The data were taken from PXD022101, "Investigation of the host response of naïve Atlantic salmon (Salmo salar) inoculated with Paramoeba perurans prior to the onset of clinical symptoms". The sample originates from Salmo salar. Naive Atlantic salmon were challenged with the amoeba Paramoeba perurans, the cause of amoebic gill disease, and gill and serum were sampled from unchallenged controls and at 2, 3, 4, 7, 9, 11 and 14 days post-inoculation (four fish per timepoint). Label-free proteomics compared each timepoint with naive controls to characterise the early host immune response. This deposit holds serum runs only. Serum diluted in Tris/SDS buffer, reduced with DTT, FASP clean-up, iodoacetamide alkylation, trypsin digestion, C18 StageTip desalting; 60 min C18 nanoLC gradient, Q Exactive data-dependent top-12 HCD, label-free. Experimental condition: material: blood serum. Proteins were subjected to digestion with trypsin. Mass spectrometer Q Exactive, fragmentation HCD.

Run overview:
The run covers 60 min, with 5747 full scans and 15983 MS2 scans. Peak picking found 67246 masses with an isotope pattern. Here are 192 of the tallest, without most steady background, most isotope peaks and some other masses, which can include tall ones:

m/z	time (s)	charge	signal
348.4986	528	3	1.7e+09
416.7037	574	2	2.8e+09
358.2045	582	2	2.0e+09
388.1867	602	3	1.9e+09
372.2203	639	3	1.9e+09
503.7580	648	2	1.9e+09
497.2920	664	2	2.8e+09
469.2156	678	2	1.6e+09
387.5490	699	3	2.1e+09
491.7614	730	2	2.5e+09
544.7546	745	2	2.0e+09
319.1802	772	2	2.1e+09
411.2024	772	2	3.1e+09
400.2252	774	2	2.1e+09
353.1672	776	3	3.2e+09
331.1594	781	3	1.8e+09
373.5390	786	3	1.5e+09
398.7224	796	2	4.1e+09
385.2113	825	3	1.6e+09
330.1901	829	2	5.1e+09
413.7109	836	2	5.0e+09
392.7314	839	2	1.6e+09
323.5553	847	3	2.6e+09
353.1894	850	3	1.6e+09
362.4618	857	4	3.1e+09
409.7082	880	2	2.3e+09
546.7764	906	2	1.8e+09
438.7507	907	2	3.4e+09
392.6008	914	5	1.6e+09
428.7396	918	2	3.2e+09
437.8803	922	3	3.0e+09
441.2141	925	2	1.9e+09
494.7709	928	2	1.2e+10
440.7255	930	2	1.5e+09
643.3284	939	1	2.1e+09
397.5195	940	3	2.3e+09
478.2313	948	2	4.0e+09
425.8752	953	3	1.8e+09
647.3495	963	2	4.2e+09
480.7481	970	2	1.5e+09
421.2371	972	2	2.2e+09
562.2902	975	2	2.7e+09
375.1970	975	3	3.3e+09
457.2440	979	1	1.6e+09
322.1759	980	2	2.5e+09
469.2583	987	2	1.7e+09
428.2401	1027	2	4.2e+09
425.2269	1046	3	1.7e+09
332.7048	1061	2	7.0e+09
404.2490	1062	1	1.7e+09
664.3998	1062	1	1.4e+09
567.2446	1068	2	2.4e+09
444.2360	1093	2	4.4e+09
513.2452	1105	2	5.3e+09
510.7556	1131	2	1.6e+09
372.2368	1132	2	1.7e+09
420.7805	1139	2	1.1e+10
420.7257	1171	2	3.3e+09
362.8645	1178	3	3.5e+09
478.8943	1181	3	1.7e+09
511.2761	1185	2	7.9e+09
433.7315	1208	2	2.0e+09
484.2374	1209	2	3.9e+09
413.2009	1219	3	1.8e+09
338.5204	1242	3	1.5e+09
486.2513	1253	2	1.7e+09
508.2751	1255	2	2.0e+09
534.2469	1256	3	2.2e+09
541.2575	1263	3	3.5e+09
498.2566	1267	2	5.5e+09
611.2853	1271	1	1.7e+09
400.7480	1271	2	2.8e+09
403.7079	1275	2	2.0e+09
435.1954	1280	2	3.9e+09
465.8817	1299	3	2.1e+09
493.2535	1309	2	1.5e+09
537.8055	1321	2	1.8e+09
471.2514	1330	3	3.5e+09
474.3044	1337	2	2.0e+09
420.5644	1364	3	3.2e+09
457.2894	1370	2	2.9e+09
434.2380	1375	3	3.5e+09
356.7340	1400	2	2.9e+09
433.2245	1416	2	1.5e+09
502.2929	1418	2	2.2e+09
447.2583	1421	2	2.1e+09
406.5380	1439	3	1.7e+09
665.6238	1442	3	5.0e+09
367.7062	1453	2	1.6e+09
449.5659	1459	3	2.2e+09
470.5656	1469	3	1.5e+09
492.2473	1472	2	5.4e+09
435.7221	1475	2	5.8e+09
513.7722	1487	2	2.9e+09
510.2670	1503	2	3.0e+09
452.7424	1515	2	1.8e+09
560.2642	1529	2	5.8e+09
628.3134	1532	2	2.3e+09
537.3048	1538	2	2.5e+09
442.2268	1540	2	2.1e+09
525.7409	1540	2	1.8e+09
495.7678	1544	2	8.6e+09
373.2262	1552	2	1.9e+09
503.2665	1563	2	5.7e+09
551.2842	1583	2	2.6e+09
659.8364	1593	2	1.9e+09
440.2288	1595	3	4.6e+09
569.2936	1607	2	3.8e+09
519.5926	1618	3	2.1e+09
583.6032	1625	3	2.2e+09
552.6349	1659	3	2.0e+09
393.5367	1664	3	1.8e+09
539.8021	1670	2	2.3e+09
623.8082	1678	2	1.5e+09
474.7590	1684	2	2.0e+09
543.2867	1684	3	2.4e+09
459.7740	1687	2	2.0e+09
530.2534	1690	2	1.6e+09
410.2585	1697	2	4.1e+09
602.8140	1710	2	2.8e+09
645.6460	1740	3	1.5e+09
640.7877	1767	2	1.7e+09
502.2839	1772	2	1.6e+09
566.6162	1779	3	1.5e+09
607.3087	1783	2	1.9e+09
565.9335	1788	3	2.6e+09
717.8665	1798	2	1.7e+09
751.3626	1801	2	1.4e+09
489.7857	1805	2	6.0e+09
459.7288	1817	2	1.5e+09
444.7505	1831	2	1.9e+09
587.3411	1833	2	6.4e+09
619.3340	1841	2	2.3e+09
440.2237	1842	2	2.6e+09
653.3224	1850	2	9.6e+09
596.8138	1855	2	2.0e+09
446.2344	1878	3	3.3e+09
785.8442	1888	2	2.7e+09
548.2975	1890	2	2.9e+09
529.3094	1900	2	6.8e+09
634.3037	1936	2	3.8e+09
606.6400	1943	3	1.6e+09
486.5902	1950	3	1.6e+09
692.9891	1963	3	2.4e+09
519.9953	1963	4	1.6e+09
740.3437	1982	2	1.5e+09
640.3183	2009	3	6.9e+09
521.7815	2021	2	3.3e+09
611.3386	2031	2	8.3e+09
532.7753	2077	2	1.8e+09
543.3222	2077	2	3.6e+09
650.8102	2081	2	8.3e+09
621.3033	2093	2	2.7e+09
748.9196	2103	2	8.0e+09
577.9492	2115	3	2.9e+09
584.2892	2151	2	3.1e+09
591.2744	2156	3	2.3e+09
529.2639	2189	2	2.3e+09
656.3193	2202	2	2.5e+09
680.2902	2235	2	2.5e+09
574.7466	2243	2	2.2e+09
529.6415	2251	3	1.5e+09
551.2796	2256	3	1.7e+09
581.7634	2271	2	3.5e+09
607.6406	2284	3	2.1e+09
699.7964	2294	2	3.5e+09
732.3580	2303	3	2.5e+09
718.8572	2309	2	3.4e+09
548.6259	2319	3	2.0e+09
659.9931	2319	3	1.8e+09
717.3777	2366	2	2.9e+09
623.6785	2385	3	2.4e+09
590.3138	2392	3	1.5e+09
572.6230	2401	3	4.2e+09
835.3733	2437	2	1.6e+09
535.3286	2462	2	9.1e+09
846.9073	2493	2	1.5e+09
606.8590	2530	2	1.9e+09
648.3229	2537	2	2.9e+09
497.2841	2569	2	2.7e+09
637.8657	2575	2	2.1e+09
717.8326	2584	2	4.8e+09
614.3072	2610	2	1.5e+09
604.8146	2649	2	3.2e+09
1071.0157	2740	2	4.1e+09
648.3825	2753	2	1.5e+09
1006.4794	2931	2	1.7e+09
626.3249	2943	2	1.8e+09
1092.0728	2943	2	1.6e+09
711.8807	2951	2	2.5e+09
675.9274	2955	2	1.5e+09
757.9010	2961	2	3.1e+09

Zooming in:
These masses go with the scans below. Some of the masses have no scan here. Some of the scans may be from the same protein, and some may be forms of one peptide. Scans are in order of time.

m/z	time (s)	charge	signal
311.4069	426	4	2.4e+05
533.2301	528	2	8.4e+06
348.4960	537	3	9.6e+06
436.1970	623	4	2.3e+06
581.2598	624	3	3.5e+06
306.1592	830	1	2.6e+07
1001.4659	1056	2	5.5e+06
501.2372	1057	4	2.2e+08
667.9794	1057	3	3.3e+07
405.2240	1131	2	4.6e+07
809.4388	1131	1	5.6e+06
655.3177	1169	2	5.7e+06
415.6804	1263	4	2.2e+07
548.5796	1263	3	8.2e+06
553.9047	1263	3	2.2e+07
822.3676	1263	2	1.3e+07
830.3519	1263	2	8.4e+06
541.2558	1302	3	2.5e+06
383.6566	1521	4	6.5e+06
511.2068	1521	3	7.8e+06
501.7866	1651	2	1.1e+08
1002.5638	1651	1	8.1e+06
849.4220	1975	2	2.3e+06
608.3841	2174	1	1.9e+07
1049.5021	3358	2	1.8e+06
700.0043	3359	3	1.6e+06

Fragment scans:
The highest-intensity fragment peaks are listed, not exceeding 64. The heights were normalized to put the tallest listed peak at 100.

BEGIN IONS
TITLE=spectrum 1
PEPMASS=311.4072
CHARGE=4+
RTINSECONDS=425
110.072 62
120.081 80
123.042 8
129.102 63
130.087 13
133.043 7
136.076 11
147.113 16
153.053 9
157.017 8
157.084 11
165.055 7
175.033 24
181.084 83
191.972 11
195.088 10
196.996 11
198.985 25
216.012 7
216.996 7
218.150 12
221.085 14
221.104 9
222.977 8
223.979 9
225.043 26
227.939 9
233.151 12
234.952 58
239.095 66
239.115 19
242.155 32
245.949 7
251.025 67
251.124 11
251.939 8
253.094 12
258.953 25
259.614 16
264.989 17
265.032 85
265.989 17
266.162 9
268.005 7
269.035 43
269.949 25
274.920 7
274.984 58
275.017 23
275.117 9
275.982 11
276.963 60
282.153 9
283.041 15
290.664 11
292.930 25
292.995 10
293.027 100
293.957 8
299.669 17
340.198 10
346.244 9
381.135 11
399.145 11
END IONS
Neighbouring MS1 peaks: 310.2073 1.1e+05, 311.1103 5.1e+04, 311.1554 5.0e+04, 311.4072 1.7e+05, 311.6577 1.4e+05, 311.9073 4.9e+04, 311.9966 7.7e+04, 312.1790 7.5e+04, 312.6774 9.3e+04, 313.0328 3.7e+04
Ions assigned: 120.081 imm F, 129.102 y1-H2O, 110.072 imm H, 242.155 y4(2+), 239.115 b2, 299.669 y5(2+), 147.113 y1, 130.087 y1-NH3, 218.150 y2, 381.135 b3-H2O, 290.664 y5-H2O(2+), 399.145 b3, 340.198 y6-H2O(2+), 346.244 y3, 221.104 b2-H2O, 133.043 imm C(cam)
Proposed peptide: THC[Carbamidomethyl]FVDHKAK, probability 0.99

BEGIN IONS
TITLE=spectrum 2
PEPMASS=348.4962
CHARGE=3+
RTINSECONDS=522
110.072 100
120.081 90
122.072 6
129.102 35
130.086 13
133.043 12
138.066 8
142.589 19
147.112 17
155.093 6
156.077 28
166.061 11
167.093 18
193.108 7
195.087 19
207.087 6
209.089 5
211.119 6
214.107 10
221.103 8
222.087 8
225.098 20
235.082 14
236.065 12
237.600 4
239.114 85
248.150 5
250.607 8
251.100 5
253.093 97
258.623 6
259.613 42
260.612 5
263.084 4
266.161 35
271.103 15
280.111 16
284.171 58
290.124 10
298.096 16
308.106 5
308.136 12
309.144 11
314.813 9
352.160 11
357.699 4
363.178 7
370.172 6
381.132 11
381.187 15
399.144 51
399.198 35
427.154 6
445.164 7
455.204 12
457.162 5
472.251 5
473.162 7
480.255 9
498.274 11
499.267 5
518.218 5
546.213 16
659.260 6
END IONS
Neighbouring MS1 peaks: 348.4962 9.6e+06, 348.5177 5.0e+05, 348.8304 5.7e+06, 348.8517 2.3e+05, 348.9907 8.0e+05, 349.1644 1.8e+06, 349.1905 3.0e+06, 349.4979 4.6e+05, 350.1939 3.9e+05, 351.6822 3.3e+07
Against scan 1, this peptide measures about 199.13 Da lighter. Shared peaks include that scan's b2, b3 and y1. Moved by the same mass, divided by the ion's charge: that scan's y4(2+) to 142.589 (y2(2+) here).
Ions assigned: 110.072 imm H, 253.093 int. DH, 120.081 imm F, 239.114 b2, 284.171 y2, 399.144 b3, 266.161 y2-H2O, 129.102 y1-H2O, 399.198 y3, 225.098 int. DH-CO, 142.589 y2(2+), 147.112 y1, 298.096 int. HC[Carbamidomethyl], 280.111 int. C[Carbamidomethyl]F-CO, 546.213 b4, 381.187 y3-H2O, 130.086 y1-NH3, 133.043 imm C(cam), 352.160 int. VDH, 381.132 b3-H2O, 314.813 y7(3+), 480.255 y4-H2O, 221.103 b2-H2O, 445.164 int. HC[Carbamidomethyl]F, 211.119 a2, 518.218 a4, 308.106 int. C[Carbamidomethyl]F
Proposed peptide: THC[Carbamidomethyl]FVDHK, probability 0.99

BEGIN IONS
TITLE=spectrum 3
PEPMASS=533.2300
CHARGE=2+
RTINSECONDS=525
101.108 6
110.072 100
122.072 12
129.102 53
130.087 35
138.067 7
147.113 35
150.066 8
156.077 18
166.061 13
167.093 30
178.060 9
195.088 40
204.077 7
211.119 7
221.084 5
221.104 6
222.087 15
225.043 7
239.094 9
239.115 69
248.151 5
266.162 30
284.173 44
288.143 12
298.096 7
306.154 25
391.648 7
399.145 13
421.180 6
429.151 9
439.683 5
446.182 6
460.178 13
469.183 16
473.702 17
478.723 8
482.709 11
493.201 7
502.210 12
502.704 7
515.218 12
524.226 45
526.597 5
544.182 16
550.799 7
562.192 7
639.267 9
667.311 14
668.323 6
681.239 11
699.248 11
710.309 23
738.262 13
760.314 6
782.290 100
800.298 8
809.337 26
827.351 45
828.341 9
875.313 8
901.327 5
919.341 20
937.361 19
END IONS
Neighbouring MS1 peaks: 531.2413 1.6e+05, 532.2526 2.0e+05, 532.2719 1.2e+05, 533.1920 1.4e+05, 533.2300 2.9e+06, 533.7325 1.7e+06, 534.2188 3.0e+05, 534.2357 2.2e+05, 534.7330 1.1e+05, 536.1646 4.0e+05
Against scan 2, the neutral mass is about 21.98 Da heavier. Shared peaks include that scan's b2, b3, y1 and y2. Moved by the same mass: that scan's y3 to 421.180.
Ions assigned: 782.290 b6, 110.072 imm H, 239.115 b2, 129.102 y1-H2O, 827.351 y6, 524.226 precursor-H2O(2+), 284.173 y2, 147.113 y1, 130.087 y1-NH3, 266.162 y2-H2O, 809.337 y6-H2O, 919.341 b7, 473.702 y7-H2O(2+), 544.182 int. C[Carbamidomethyl]FVD[Cation:Na], 667.311 y5, 460.178 b7(2+), 399.145 b3, 482.709 y7(2+), 391.648 b6(2+), 298.096 int. HC[Carbamidomethyl], 211.119 a2, 101.108 imm K, 221.104 b2-H2O, 421.180 y3, 901.327 b7-H2O
Proposed peptide: THC[Carbamidomethyl]FVDHK plus a sodium ion in place of a proton (+21.982 Da), site not determined, probability 0.90

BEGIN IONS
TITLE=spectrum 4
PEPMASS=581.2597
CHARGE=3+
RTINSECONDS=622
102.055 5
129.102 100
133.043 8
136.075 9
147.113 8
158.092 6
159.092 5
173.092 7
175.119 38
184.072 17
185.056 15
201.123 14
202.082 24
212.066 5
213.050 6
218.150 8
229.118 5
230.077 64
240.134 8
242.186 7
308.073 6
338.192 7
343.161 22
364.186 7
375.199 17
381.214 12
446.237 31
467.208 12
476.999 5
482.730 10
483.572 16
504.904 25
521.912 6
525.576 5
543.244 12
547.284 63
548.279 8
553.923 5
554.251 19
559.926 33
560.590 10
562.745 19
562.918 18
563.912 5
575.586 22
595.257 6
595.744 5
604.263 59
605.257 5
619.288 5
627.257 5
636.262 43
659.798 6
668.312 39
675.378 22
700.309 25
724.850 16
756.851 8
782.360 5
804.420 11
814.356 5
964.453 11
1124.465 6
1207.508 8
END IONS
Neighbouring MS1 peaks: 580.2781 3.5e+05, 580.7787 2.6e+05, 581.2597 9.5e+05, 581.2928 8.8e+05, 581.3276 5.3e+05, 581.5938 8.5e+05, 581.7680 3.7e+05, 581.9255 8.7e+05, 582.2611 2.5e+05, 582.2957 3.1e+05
Ions assigned: 230.077 b2, 547.284 y5, 604.263 y10-CH4SO(2+), 636.262 y10(2+), 668.312 y11-CH4SO(2+), 175.119 y1, 559.926 precursor-CH4SO(3+), 446.237 y4, 504.904 y12(3+), 700.309 y11(2+), 202.082 a2, 575.586 precursor-NH3(3+), 343.161 b3, 675.378 y6, 562.745 y9(2+), 375.199 y3, 724.850 y12-CH4SO(2+), 201.123 int. DL-CO, 467.208 y11(3+), 543.244 y13(3+), 964.453 y8, 804.420 y7, 482.730 y8(2+), 756.851 y12(2+), 133.043 imm C(cam), 242.186 int. LK, 338.192 y6(2+), 173.092 int. TA, 213.050 b2-NH3, 158.092 y1-NH3, 308.073 int. M[Oxidation]C[Carbamidomethyl], 212.066 b2-H2O, 627.257 y10-H2O(2+), 102.055 imm E, 229.118 int. DL
Proposed peptide: NDLKM[Oxidation]C[Carbamidomethyl]C[Carbamidomethyl]EKTAAER, probability 0.99

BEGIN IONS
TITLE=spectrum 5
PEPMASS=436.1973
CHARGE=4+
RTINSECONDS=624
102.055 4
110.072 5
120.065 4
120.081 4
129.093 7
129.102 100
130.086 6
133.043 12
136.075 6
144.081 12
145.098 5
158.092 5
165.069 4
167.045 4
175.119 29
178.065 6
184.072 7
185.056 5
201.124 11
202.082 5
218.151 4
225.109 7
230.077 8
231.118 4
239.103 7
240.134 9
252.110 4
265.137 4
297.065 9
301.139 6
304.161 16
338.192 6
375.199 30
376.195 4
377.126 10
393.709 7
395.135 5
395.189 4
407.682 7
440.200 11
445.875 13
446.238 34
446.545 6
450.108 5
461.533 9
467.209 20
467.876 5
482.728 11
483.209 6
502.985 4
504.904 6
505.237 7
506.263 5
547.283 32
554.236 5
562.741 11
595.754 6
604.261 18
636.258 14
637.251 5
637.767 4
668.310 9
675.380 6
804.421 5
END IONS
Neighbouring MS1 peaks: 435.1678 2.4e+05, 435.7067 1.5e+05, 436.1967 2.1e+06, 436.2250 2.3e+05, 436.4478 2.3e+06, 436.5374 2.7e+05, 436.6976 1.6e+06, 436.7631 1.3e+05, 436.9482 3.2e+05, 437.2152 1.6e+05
Same neutral mass as scan 4, in a different charge state and at about the same time. Shared peaks include that scan's y6, y6(2+), y7, y8(2+), y9(2+), y10(2+), y11(3+) and y12(3+).
Ions assigned: 446.238 y4, 547.283 y5, 375.199 y3, 175.119 y1, 467.209 y11(3+), 604.261 y10-CH4SO(2+), 304.161 y2, 636.258 y10(2+), 133.043 imm C(cam), 562.741 y9(2+), 482.728 y8(2+), 230.077 b2, 393.709 y7-H2O(2+), 505.237 y12(3+)+i, 504.904 y12(3+), 301.139 b5-NH3(2+), 338.192 y6(2+), 675.380 y6, 158.092 y1-NH3, 202.082 a2, 554.236 y9-NH3(2+), 804.421 y7, 450.108 int. C[Carbamidomethyl]C[Carbamidomethyl]E, 102.055 imm E, 265.137 y5-H2O(2+)
Proposed peptide: NDLKM[Oxidation]C[Carbamidomethyl]C[Carbamidomethyl]EKTAAER, probability 0.99

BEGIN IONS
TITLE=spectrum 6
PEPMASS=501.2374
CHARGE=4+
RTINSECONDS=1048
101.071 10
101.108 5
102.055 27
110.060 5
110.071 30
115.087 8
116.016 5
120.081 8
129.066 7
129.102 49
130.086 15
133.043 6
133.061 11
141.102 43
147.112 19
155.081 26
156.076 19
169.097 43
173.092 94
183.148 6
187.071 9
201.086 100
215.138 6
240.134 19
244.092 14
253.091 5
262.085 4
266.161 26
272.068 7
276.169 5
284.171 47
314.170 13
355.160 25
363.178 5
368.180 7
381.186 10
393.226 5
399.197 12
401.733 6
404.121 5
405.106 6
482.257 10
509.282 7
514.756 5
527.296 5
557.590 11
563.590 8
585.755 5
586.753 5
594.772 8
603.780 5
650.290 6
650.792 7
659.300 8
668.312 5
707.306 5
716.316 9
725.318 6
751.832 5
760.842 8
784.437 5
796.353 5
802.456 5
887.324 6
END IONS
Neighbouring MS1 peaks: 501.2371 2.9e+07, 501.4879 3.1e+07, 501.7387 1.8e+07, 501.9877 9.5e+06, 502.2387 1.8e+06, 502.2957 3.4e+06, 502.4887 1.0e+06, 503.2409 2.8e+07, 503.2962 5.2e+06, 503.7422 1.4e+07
Ions assigned: 201.086 b2, 173.092 a2, 129.102 y1-H2O, 284.171 y2, 169.097 int. PA, 141.102 int. PA-CO, 110.071 imm H, 102.055 imm E, 266.161 y2-H2O, 355.160 int. PAAD, 147.112 y1, 240.134 int. PAA, 130.086 y1-NH3, 244.092 int. DQ, 314.170 b3, 399.197 y3, 101.071 imm Q, 482.257 b5, 381.186 y3-H2O, 187.071 int. AD, 716.316 y11-H2O(2+), 659.300 y10-NH3(2+), 760.842 y12(2+), 594.772 y9-H2O(2+), 563.590 y14(3+), 120.081 imm F, 509.282 y4-H2O, 401.733 y6(2+), 133.043 imm C(cam), 405.106 int. C[Carbamidomethyl]ED, 725.318 y11(2+), 603.780 y9(2+), 668.312 b7, 101.108 imm K, 253.091 int. DH, 514.756 y8-H2O(2+), 404.121 int. DQC[Carbamidomethyl], 796.353 y13(2+), 751.832 y12-H2O(2+), 276.169 int. FK, 527.296 y4, 784.437 y6-H2O, 802.456 y6
Proposed peptide: AELPAADQC[Carbamidomethyl]EDFKKDHK, probability 0.99

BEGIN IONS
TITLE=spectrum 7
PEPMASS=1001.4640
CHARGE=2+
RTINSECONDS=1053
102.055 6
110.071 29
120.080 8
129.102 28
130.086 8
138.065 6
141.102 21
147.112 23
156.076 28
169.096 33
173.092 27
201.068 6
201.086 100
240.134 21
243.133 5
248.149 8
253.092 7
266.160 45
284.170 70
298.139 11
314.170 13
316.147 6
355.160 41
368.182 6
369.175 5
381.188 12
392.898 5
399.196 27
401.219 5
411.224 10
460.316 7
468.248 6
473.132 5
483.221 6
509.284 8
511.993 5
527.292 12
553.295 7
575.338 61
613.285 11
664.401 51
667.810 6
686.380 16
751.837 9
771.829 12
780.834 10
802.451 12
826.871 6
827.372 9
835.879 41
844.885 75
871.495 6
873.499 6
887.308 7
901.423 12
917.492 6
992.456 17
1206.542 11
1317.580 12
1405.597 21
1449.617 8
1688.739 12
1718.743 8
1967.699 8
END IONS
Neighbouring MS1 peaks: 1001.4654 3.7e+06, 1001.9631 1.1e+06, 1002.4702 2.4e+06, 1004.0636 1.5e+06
The same neutral mass as scan 6, in a different charge state and at about the same time. The peaks in common include that scan's b2, b3, y1, y2, y3, y4 and y6.
Ions assigned: 201.086 b2, 844.885 y14(2+), 284.170 y2, 266.160 y2-H2O, 355.160 int. PAAD, 835.879 y14-H2O(2+), 169.096 int. PA, 110.071 imm H, 129.102 y1-H2O, 399.196 y3, 173.092 a2, 147.112 y1, 240.134 int. PAA, 141.102 int. PA-CO, 992.456 precursor-H2O(2+), 314.170 b3, 901.423 y15(2+), 381.188 y3-H2O, 802.451 y6, 1688.739 y14, 1317.580 y10-NH3, 527.292 y4, 1206.542 y9, 411.224 b4, 751.837 y12-H2O(2+), 120.080 imm F, 130.086 y1-NH3, 1449.617 y11, 1718.743 b15, 509.284 y4-H2O, 253.092 int. DH, 553.295 b6, 917.492 y7, 102.055 imm E, 667.810 y10(2+), 483.221 int. PAADQ, 243.133 int. EL
Proposed peptide: AELPAADQC[Carbamidomethyl]EDFKKDHK, probability 0.90

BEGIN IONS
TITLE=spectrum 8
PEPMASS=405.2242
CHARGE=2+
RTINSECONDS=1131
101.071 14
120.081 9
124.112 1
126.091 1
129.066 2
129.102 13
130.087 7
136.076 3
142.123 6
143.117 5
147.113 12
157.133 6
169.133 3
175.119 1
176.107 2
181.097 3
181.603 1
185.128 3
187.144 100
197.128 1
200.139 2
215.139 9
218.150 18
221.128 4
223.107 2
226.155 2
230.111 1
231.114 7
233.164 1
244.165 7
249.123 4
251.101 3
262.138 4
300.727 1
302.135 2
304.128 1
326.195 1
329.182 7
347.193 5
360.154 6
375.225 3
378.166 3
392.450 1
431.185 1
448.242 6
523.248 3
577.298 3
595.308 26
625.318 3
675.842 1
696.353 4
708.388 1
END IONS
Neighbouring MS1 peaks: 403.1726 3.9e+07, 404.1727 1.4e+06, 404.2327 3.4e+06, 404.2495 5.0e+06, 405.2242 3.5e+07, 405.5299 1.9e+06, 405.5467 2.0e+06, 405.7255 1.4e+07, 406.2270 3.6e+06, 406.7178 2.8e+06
Ions assigned: 187.144 a2, 595.308 y5, 218.150 y2, 129.102 y1-H2O, 147.113 y1, 215.139 b2, 120.081 imm F, 329.182 y3-H2O, 130.087 y1-NH3, 231.114 int. FT-H2O, 360.154 int. FTE-H2O, 448.242 y4, 347.193 y3, 221.128 int. FT-CO, 249.123 int. FT, 378.166 int. FTE, 577.298 y5-H2O, 200.139 y2-H2O, 302.135 int. TEA, 708.388 y6, 197.128 b2-H2O
Proposed peptide: TIFTEAK, probability 0.99

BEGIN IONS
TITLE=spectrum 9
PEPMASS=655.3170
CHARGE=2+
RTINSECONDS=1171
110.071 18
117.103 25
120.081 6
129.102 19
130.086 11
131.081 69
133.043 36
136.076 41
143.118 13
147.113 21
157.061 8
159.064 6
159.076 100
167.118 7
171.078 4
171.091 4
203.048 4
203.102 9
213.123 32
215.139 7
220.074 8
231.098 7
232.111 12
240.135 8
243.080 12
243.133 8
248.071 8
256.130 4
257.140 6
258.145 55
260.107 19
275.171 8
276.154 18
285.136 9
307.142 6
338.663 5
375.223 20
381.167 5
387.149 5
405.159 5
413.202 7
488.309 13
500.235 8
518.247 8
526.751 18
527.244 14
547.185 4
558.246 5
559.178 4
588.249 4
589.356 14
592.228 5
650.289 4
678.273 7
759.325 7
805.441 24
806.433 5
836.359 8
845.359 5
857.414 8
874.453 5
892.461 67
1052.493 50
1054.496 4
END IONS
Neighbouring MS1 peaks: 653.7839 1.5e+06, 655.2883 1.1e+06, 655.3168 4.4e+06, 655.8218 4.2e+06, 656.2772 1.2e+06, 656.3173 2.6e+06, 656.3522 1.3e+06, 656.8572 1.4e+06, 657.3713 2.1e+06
Ions assigned: 159.076 b2, 131.081 a2, 892.461 y8, 258.145 b3, 1052.493 y9, 133.043 imm C(cam), 147.113 y1, 375.223 y3, 260.107 int. VC[Carbamidomethyl], 129.102 y1-H2O, 276.154 y2, 526.751 y9(2+), 589.356 y5, 488.309 y4, 232.111 int. VC[Carbamidomethyl]-CO, 130.086 y1-NH3, 203.102 int. ET-CO, 220.074 int. C[Carbamidomethyl]S-CO, 240.135 b3-H2O, 248.071 int. C[Carbamidomethyl]S, 231.098 int. ET, 215.139 int. TL, 874.453 y8-H2O, 405.159 int. SSET
Proposed peptide: SAVC[Carbamidomethyl]SSETLVEK, probability 0.99

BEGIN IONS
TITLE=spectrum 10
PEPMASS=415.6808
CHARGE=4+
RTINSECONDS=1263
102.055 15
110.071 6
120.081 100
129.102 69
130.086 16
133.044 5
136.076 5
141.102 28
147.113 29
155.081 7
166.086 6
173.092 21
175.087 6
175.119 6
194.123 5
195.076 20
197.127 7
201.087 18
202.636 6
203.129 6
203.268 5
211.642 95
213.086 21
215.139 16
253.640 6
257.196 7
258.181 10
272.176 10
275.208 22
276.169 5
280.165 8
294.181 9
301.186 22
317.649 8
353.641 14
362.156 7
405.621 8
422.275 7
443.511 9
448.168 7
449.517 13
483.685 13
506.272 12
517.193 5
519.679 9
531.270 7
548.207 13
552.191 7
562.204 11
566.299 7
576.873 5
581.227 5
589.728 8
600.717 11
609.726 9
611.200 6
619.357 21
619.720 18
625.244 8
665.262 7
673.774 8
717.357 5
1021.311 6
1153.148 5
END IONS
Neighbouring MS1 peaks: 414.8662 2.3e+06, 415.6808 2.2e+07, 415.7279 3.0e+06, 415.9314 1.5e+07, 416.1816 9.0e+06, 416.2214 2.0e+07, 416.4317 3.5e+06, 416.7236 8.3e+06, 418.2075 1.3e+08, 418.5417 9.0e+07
Relative to scan 7, this peptide measures about 342.22 Da lighter. The peaks in common include scan 7's b2 and y1. Shifted by that mass, divided by the ion's charge: scan 7's y14(2+) to 673.774 (y11(2+) here).
Ions assigned: 120.081 imm F, 211.642 y3(2+), 129.102 y1-H2O, 147.113 y1, 275.208 y2, 173.092 a2, 201.087 b2, 130.086 y1-NH3, 102.055 imm E, 449.517 y11(3+), 258.181 y2-NH3, 589.728 y9(2+), 673.774 y11(2+), 625.244 y10(2+), 422.275 y3, 665.262 y11-NH3(2+), 257.196 y2-H2O, 203.129 y3-NH3(2+), 276.169 int. FK, 133.044 imm C(cam)
Proposed peptide: AELPAADQC[Carbamidomethyl]EDFKK with a calcium ion in place of two protons (+37.947 Da) (unlocalised), probability 0.90

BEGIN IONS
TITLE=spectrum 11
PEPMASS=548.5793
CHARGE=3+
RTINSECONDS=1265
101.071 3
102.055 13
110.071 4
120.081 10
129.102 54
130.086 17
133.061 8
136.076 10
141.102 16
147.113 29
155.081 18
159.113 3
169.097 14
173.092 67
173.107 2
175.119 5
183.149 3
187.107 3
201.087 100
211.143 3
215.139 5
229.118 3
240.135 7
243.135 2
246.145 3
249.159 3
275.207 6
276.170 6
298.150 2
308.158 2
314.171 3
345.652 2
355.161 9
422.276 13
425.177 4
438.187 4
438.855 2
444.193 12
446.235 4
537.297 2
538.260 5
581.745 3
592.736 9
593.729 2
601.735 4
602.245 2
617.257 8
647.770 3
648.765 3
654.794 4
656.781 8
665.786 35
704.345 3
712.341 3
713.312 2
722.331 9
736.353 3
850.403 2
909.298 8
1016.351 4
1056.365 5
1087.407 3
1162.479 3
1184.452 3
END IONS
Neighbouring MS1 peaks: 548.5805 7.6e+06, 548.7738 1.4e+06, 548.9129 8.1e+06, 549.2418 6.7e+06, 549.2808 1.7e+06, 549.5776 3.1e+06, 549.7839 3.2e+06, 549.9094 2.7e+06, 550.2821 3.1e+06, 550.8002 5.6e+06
Compared with scan 10, this peptide measures about 15.98 Da lighter. Recurring here: scan 10's b2, y1, y2 and y3. Moved by the same mass, divided by the ion's charge: scan 10's y9(2+) to 581.745, y10(2+) to 617.257, y11(2+) to 665.786, y11(3+) to 444.193.
Ions assigned: 201.087 b2, 173.092 a2, 129.102 y1-H2O, 665.786 y11(2+), 147.113 y1, 130.086 y1-NH3, 141.102 int. PA-CO, 169.097 int. PA, 102.055 imm E, 422.276 y3, 444.193 y11(3+), 120.081 imm F, 722.331 y12(2+), 617.257 y10(2+), 656.781 y11-H2O(2+), 240.135 int. PAA, 276.170 int. FK, 275.207 y2, 215.139 int. EL-CO, 101.071 imm Q, 211.143 int. LP, 183.149 int. LP-CO, 314.171 b3, 581.745 y9(2+), 1162.479 y9, 243.135 int. EL, 537.297 y4
Proposed peptide: AELPAADQC[Carbamidomethyl]EDFKK, carrying a sodium ion in place of a proton (+21.982 Da) at an undetermined site, probability 0.90

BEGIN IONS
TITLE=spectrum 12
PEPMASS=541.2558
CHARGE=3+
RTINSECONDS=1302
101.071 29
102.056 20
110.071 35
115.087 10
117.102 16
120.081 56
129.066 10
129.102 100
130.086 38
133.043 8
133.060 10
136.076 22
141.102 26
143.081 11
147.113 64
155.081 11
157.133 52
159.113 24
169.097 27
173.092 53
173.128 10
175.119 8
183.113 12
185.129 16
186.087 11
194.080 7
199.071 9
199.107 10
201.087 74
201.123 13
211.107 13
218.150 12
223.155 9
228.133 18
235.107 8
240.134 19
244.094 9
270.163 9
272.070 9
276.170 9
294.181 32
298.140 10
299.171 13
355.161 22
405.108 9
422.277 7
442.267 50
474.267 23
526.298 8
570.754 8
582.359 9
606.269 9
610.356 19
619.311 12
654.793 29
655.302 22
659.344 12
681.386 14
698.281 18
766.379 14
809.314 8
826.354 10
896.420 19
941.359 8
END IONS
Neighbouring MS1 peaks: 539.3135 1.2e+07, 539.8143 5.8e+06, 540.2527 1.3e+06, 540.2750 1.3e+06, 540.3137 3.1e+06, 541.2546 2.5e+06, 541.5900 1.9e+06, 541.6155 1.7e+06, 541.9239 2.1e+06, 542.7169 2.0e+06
Ions assigned: 129.102 y1-H2O, 147.113 y1, 120.081 imm F, 442.267 b4, 130.086 y1-NH3, 294.181 y2, 101.071 imm Q, 355.161 int. PAAD, 102.056 imm E, 610.356 b6, 240.134 int. PAA, 698.281 y5, 681.386 b7, 183.113 b2-NH3, 276.170 y2-H2O, 405.108 int. C[Carbamidomethyl]ED, 270.163 b5(2+), 582.359 a6, 809.314 y6-NH3, 941.359 y7, 133.043 imm C(cam)
Proposed peptide: KAELPAADQC[Carbamidomethyl]EDFK, probability 0.99

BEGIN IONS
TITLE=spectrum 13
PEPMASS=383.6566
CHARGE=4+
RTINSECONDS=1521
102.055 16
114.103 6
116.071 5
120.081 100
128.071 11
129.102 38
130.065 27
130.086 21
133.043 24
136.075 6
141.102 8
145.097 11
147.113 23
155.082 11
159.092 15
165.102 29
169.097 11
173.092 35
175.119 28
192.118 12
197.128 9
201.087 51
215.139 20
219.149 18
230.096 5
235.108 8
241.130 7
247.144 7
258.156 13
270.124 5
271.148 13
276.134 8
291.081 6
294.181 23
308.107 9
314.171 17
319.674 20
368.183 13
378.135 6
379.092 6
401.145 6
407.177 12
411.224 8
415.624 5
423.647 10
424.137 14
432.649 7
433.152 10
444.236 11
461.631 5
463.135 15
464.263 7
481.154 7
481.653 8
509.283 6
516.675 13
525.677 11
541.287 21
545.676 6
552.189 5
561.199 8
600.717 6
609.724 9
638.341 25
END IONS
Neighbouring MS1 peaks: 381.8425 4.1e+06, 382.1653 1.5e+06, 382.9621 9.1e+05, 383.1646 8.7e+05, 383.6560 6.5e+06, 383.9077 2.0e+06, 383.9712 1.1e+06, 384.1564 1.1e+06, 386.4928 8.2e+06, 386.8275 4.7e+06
Relative to scan 10, the neutral mass is about 128.10 Da lighter. Recurring here: that scan's b2 and y1. Shifted by that mass, divided by the ion's charge: that scan's y3 to 294.181 (y2 here), y9(2+) to 525.677 (y8(2+) here), y10(2+) to 561.199 (y9(2+) here), y11(2+) to 609.724 (y10(2+) here).
Ions assigned: 120.081 imm F, 201.087 b2, 129.102 y1-H2O, 173.092 a2, 133.043 imm C(cam), 294.181 y2, 147.113 y1, 130.086 y1-NH3, 314.171 b3, 102.055 imm E, 516.675 y8-H2O(2+), 525.677 y8(2+), 609.724 y10(2+), 561.199 y9(2+), 481.653 y7-H2O(2+)+i, 411.224 b4, 481.154 y7-H2O(2+), 600.717 y10-H2O(2+), 552.189 y9-H2O(2+)
Proposed peptide: AELPAADQC[Carbamidomethyl]EDFK plus a calcium ion in place of two protons (+37.947 Da), site not determined, probability 0.90

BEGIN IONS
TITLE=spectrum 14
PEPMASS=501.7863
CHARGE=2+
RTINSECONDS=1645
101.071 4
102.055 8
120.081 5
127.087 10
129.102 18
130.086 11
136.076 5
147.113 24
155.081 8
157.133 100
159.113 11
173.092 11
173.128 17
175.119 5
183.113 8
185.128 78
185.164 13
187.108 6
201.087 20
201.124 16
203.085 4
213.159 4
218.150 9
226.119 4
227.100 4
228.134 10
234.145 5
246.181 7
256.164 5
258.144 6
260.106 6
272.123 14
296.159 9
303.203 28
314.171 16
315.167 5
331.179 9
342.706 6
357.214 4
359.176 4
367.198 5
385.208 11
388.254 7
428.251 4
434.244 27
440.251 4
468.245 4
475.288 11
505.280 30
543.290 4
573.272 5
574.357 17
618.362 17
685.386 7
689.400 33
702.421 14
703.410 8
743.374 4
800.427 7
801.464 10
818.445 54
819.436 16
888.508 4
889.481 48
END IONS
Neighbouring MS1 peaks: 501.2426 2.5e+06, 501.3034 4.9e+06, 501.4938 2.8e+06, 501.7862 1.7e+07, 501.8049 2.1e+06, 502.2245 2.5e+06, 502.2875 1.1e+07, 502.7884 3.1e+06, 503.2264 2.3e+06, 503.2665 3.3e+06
Ions assigned: 157.133 a2, 185.128 b2, 818.445 y8, 889.481 y9, 689.400 y7, 505.280 y5, 303.203 y3, 434.244 y4, 147.113 y1, 201.087 int. AE, 129.102 y1-H2O, 618.362 y6, 314.171 b3, 272.123 int. AEA, 130.086 y1-NH3, 385.208 b4, 173.092 int. AE-CO, 296.159 b3-H2O, 102.055 imm E, 800.427 y8-H2O, 246.181 y2, 260.106 int. AMG, 367.198 b4-H2O, 256.164 int. ALA, 357.214 a4, 359.176 int. AMGV, 203.085 int. AM
Proposed peptide: IAEALAMGVK, probability 0.99

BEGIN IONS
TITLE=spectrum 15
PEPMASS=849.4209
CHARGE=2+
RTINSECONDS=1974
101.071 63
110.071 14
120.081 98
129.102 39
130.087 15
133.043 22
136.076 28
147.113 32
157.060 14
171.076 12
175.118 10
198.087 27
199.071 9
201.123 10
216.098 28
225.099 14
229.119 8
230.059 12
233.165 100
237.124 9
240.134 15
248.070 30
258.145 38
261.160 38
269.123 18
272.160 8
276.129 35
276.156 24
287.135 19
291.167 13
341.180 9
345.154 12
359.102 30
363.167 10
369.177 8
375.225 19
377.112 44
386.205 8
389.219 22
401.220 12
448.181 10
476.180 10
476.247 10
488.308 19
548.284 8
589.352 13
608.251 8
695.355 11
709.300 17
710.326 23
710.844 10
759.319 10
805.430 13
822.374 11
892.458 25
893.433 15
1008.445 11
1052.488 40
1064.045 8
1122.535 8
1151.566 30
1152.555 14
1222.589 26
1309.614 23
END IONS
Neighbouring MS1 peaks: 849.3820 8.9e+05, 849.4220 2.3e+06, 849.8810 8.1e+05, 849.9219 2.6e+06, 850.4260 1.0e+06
Against scan 9, the neutral mass is about 388.21 Da heavier. Shared peaks include scan 9's y1, y2, y3, y4, y5, y8 and y9.
Ions assigned: 233.165 a2, 120.081 imm F, 101.071 imm Q, 1052.488 y9, 129.102 y1-H2O, 258.145 y2-H2O, 261.160 b2, 147.113 y1, 248.070 int. C[Carbamidomethyl]S, 1151.566 y10, 216.098 int. QS, 198.087 int. QS-H2O, 1222.589 y11, 892.458 y8, 276.156 y2, 1309.614 y12, 133.043 imm C(cam), 389.219 b3, 287.135 int. QSA, 375.225 y3, 488.308 y4, 269.123 int. QSA-H2O, 130.087 y1-NH3, 893.433 b8, 589.352 y5, 805.430 y7, 345.154 int. FQS-H2O, 230.059 int. C[Carbamidomethyl]S-H2O, 201.123 int. VE-CO, 476.247 b4, 363.167 int. FQS, 710.844 y13-NH3(2+), 229.119 int. VE, 386.205 int. QSAV
Proposed peptide: LFQSAVC[Carbamidomethyl]SSETLVEK, probability 0.99

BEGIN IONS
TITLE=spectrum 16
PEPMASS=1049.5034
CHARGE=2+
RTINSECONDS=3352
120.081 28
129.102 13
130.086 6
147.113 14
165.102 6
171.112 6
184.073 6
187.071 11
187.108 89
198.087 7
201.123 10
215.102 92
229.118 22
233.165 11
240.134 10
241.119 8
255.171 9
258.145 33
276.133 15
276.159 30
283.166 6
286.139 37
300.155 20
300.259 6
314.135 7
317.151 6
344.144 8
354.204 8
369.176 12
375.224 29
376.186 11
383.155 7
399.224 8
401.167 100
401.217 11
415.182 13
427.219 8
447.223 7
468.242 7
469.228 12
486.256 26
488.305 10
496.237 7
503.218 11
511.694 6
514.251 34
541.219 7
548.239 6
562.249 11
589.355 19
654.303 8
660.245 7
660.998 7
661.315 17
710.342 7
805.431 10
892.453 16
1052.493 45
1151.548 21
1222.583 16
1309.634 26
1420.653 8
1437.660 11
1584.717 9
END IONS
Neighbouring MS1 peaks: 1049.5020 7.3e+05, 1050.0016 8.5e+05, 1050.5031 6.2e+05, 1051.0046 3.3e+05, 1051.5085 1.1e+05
Relative to scan 15, this peptide measures about 400.16 Da heavier. Recurring here: scan 15's y3, y4, y5, y7, y8, y9, y10 and y12. Shifted by that mass: that scan's b2 to 661.315 (b6 here).
Ions assigned: 401.167 b4, 215.102 b2, 187.108 a2, 1052.493 y9, 286.139 b3, 514.251 b5, 258.145 a3, 276.159 y2, 375.224 y3, 120.081 imm F, 1309.634 y12, 486.256 a5, 229.118 int. DL, 1151.548 y10, 300.155 int. ADL, 589.355 y5, 661.315 b6, 892.453 y8, 276.133 int. FQ, 147.113 y1, 129.102 y1-H2O, 187.071 int. AD, 376.186 int. DLF, 805.431 y7, 488.305 y4, 201.123 int. DL-CO, 1420.653 y13-NH3, 399.224 int. VADL, 710.342 y13-H2O(2+), 496.237 b5-H2O, 383.155 b4-H2O, 447.223 int. ADLF, 130.086 y1-NH3, 171.112 int. VA
Proposed peptide: DVADLFQSAVC[Carbamidomethyl]SSETLVEK, probability 0.99

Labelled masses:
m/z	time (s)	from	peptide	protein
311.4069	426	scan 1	THC[Carbamidomethyl]FVDHKAK	alb2 (or a close relative)
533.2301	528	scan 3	THC[Carbamidomethyl]FVDHK and a sodium ion in place of a proton (+21.982 Da), position not fixed by the fragments	alb2 (or a close relative)
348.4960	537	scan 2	THC[Carbamidomethyl]FVDHK	alb2 (or a close relative)
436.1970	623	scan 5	NDLKM[Oxidation]C[Carbamidomethyl]C[Carbamidomethyl]EKTAAER	alb2 (or a close relative)
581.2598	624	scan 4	NDLKM[Oxidation]C[Carbamidomethyl]C[Carbamidomethyl]EKTAAER	alb2 (or a close relative)
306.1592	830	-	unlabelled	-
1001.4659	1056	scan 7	AELPAADQC[Carbamidomethyl]EDFKKDHK	alb2 (or a close relative)
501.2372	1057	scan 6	AELPAADQC[Carbamidomethyl]EDFKKDHK	alb2 (or a close relative)
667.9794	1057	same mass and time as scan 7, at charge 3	AELPAADQC[Carbamidomethyl]EDFKKDHK	alb2 (or a close relative)
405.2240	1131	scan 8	TIFTEAK	alb2 (or a close relative)
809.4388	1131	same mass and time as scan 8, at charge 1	TIFTEAK	alb2 (or a close relative)
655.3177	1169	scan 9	SAVC[Carbamidomethyl]SSETLVEK	alb2 (or a close relative)
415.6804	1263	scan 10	AELPAADQC[Carbamidomethyl]EDFKK plus a calcium ion in place of two protons (+37.947 Da), site not determined	alb2 (or a close relative)
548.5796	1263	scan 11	AELPAADQC[Carbamidomethyl]EDFKK plus a sodium ion in place of a proton (+21.982 Da), site not determined	alb2 (or a close relative)
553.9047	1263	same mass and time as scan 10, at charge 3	AELPAADQC[Carbamidomethyl]EDFKK and a calcium ion in place of two protons (+37.947 Da), position not fixed by the fragments	alb2 (or a close relative)
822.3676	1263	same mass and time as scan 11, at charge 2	AELPAADQC[Carbamidomethyl]EDFKK, carrying a sodium ion in place of a proton (+21.982 Da) at an undetermined site	alb2 (or a close relative)
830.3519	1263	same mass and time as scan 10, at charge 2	AELPAADQC[Carbamidomethyl]EDFKK with a calcium ion in place of two protons (+37.947 Da); the site is not settled	alb2 (or a close relative)
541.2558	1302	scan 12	KAELPAADQC[Carbamidomethyl]EDFK	alb2 (or a close relative)
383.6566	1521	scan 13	AELPAADQC[Carbamidomethyl]EDFK and a calcium ion in place of two protons (+37.947 Da), position not fixed by the fragments	alb2 (or a close relative)
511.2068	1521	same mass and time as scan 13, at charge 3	AELPAADQC[Carbamidomethyl]EDFK plus a calcium ion in place of two protons (+37.947 Da), site not determined	alb2 (or a close relative)
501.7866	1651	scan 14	IAEALAMGVK	alb2 (or a close relative)
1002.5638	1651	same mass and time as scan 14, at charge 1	IAEALAMGVK	alb2 (or a close relative)
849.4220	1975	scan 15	LFQSAVC[Carbamidomethyl]SSETLVEK	alb2 (or a close relative)
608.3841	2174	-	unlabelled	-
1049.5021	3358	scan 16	DVADLFQSAVC[Carbamidomethyl]SSETLVEK	alb2 (or a close relative)
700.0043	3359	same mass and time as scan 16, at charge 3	DVADLFQSAVC[Carbamidomethyl]SSETLVEK	alb2 (or a close relative)

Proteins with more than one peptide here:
- Scans 1, 2, 3, 4, 5, 6, 7, 8, 9, 10, 11, 12, 13, 14, 15 and 16: 12 peptides of Albumin 2 (alb2, Q03156). These scans cover residues 27-33, 61-70, 83-125 and 133-150 of its 608 residues. Each could also come from a close relative.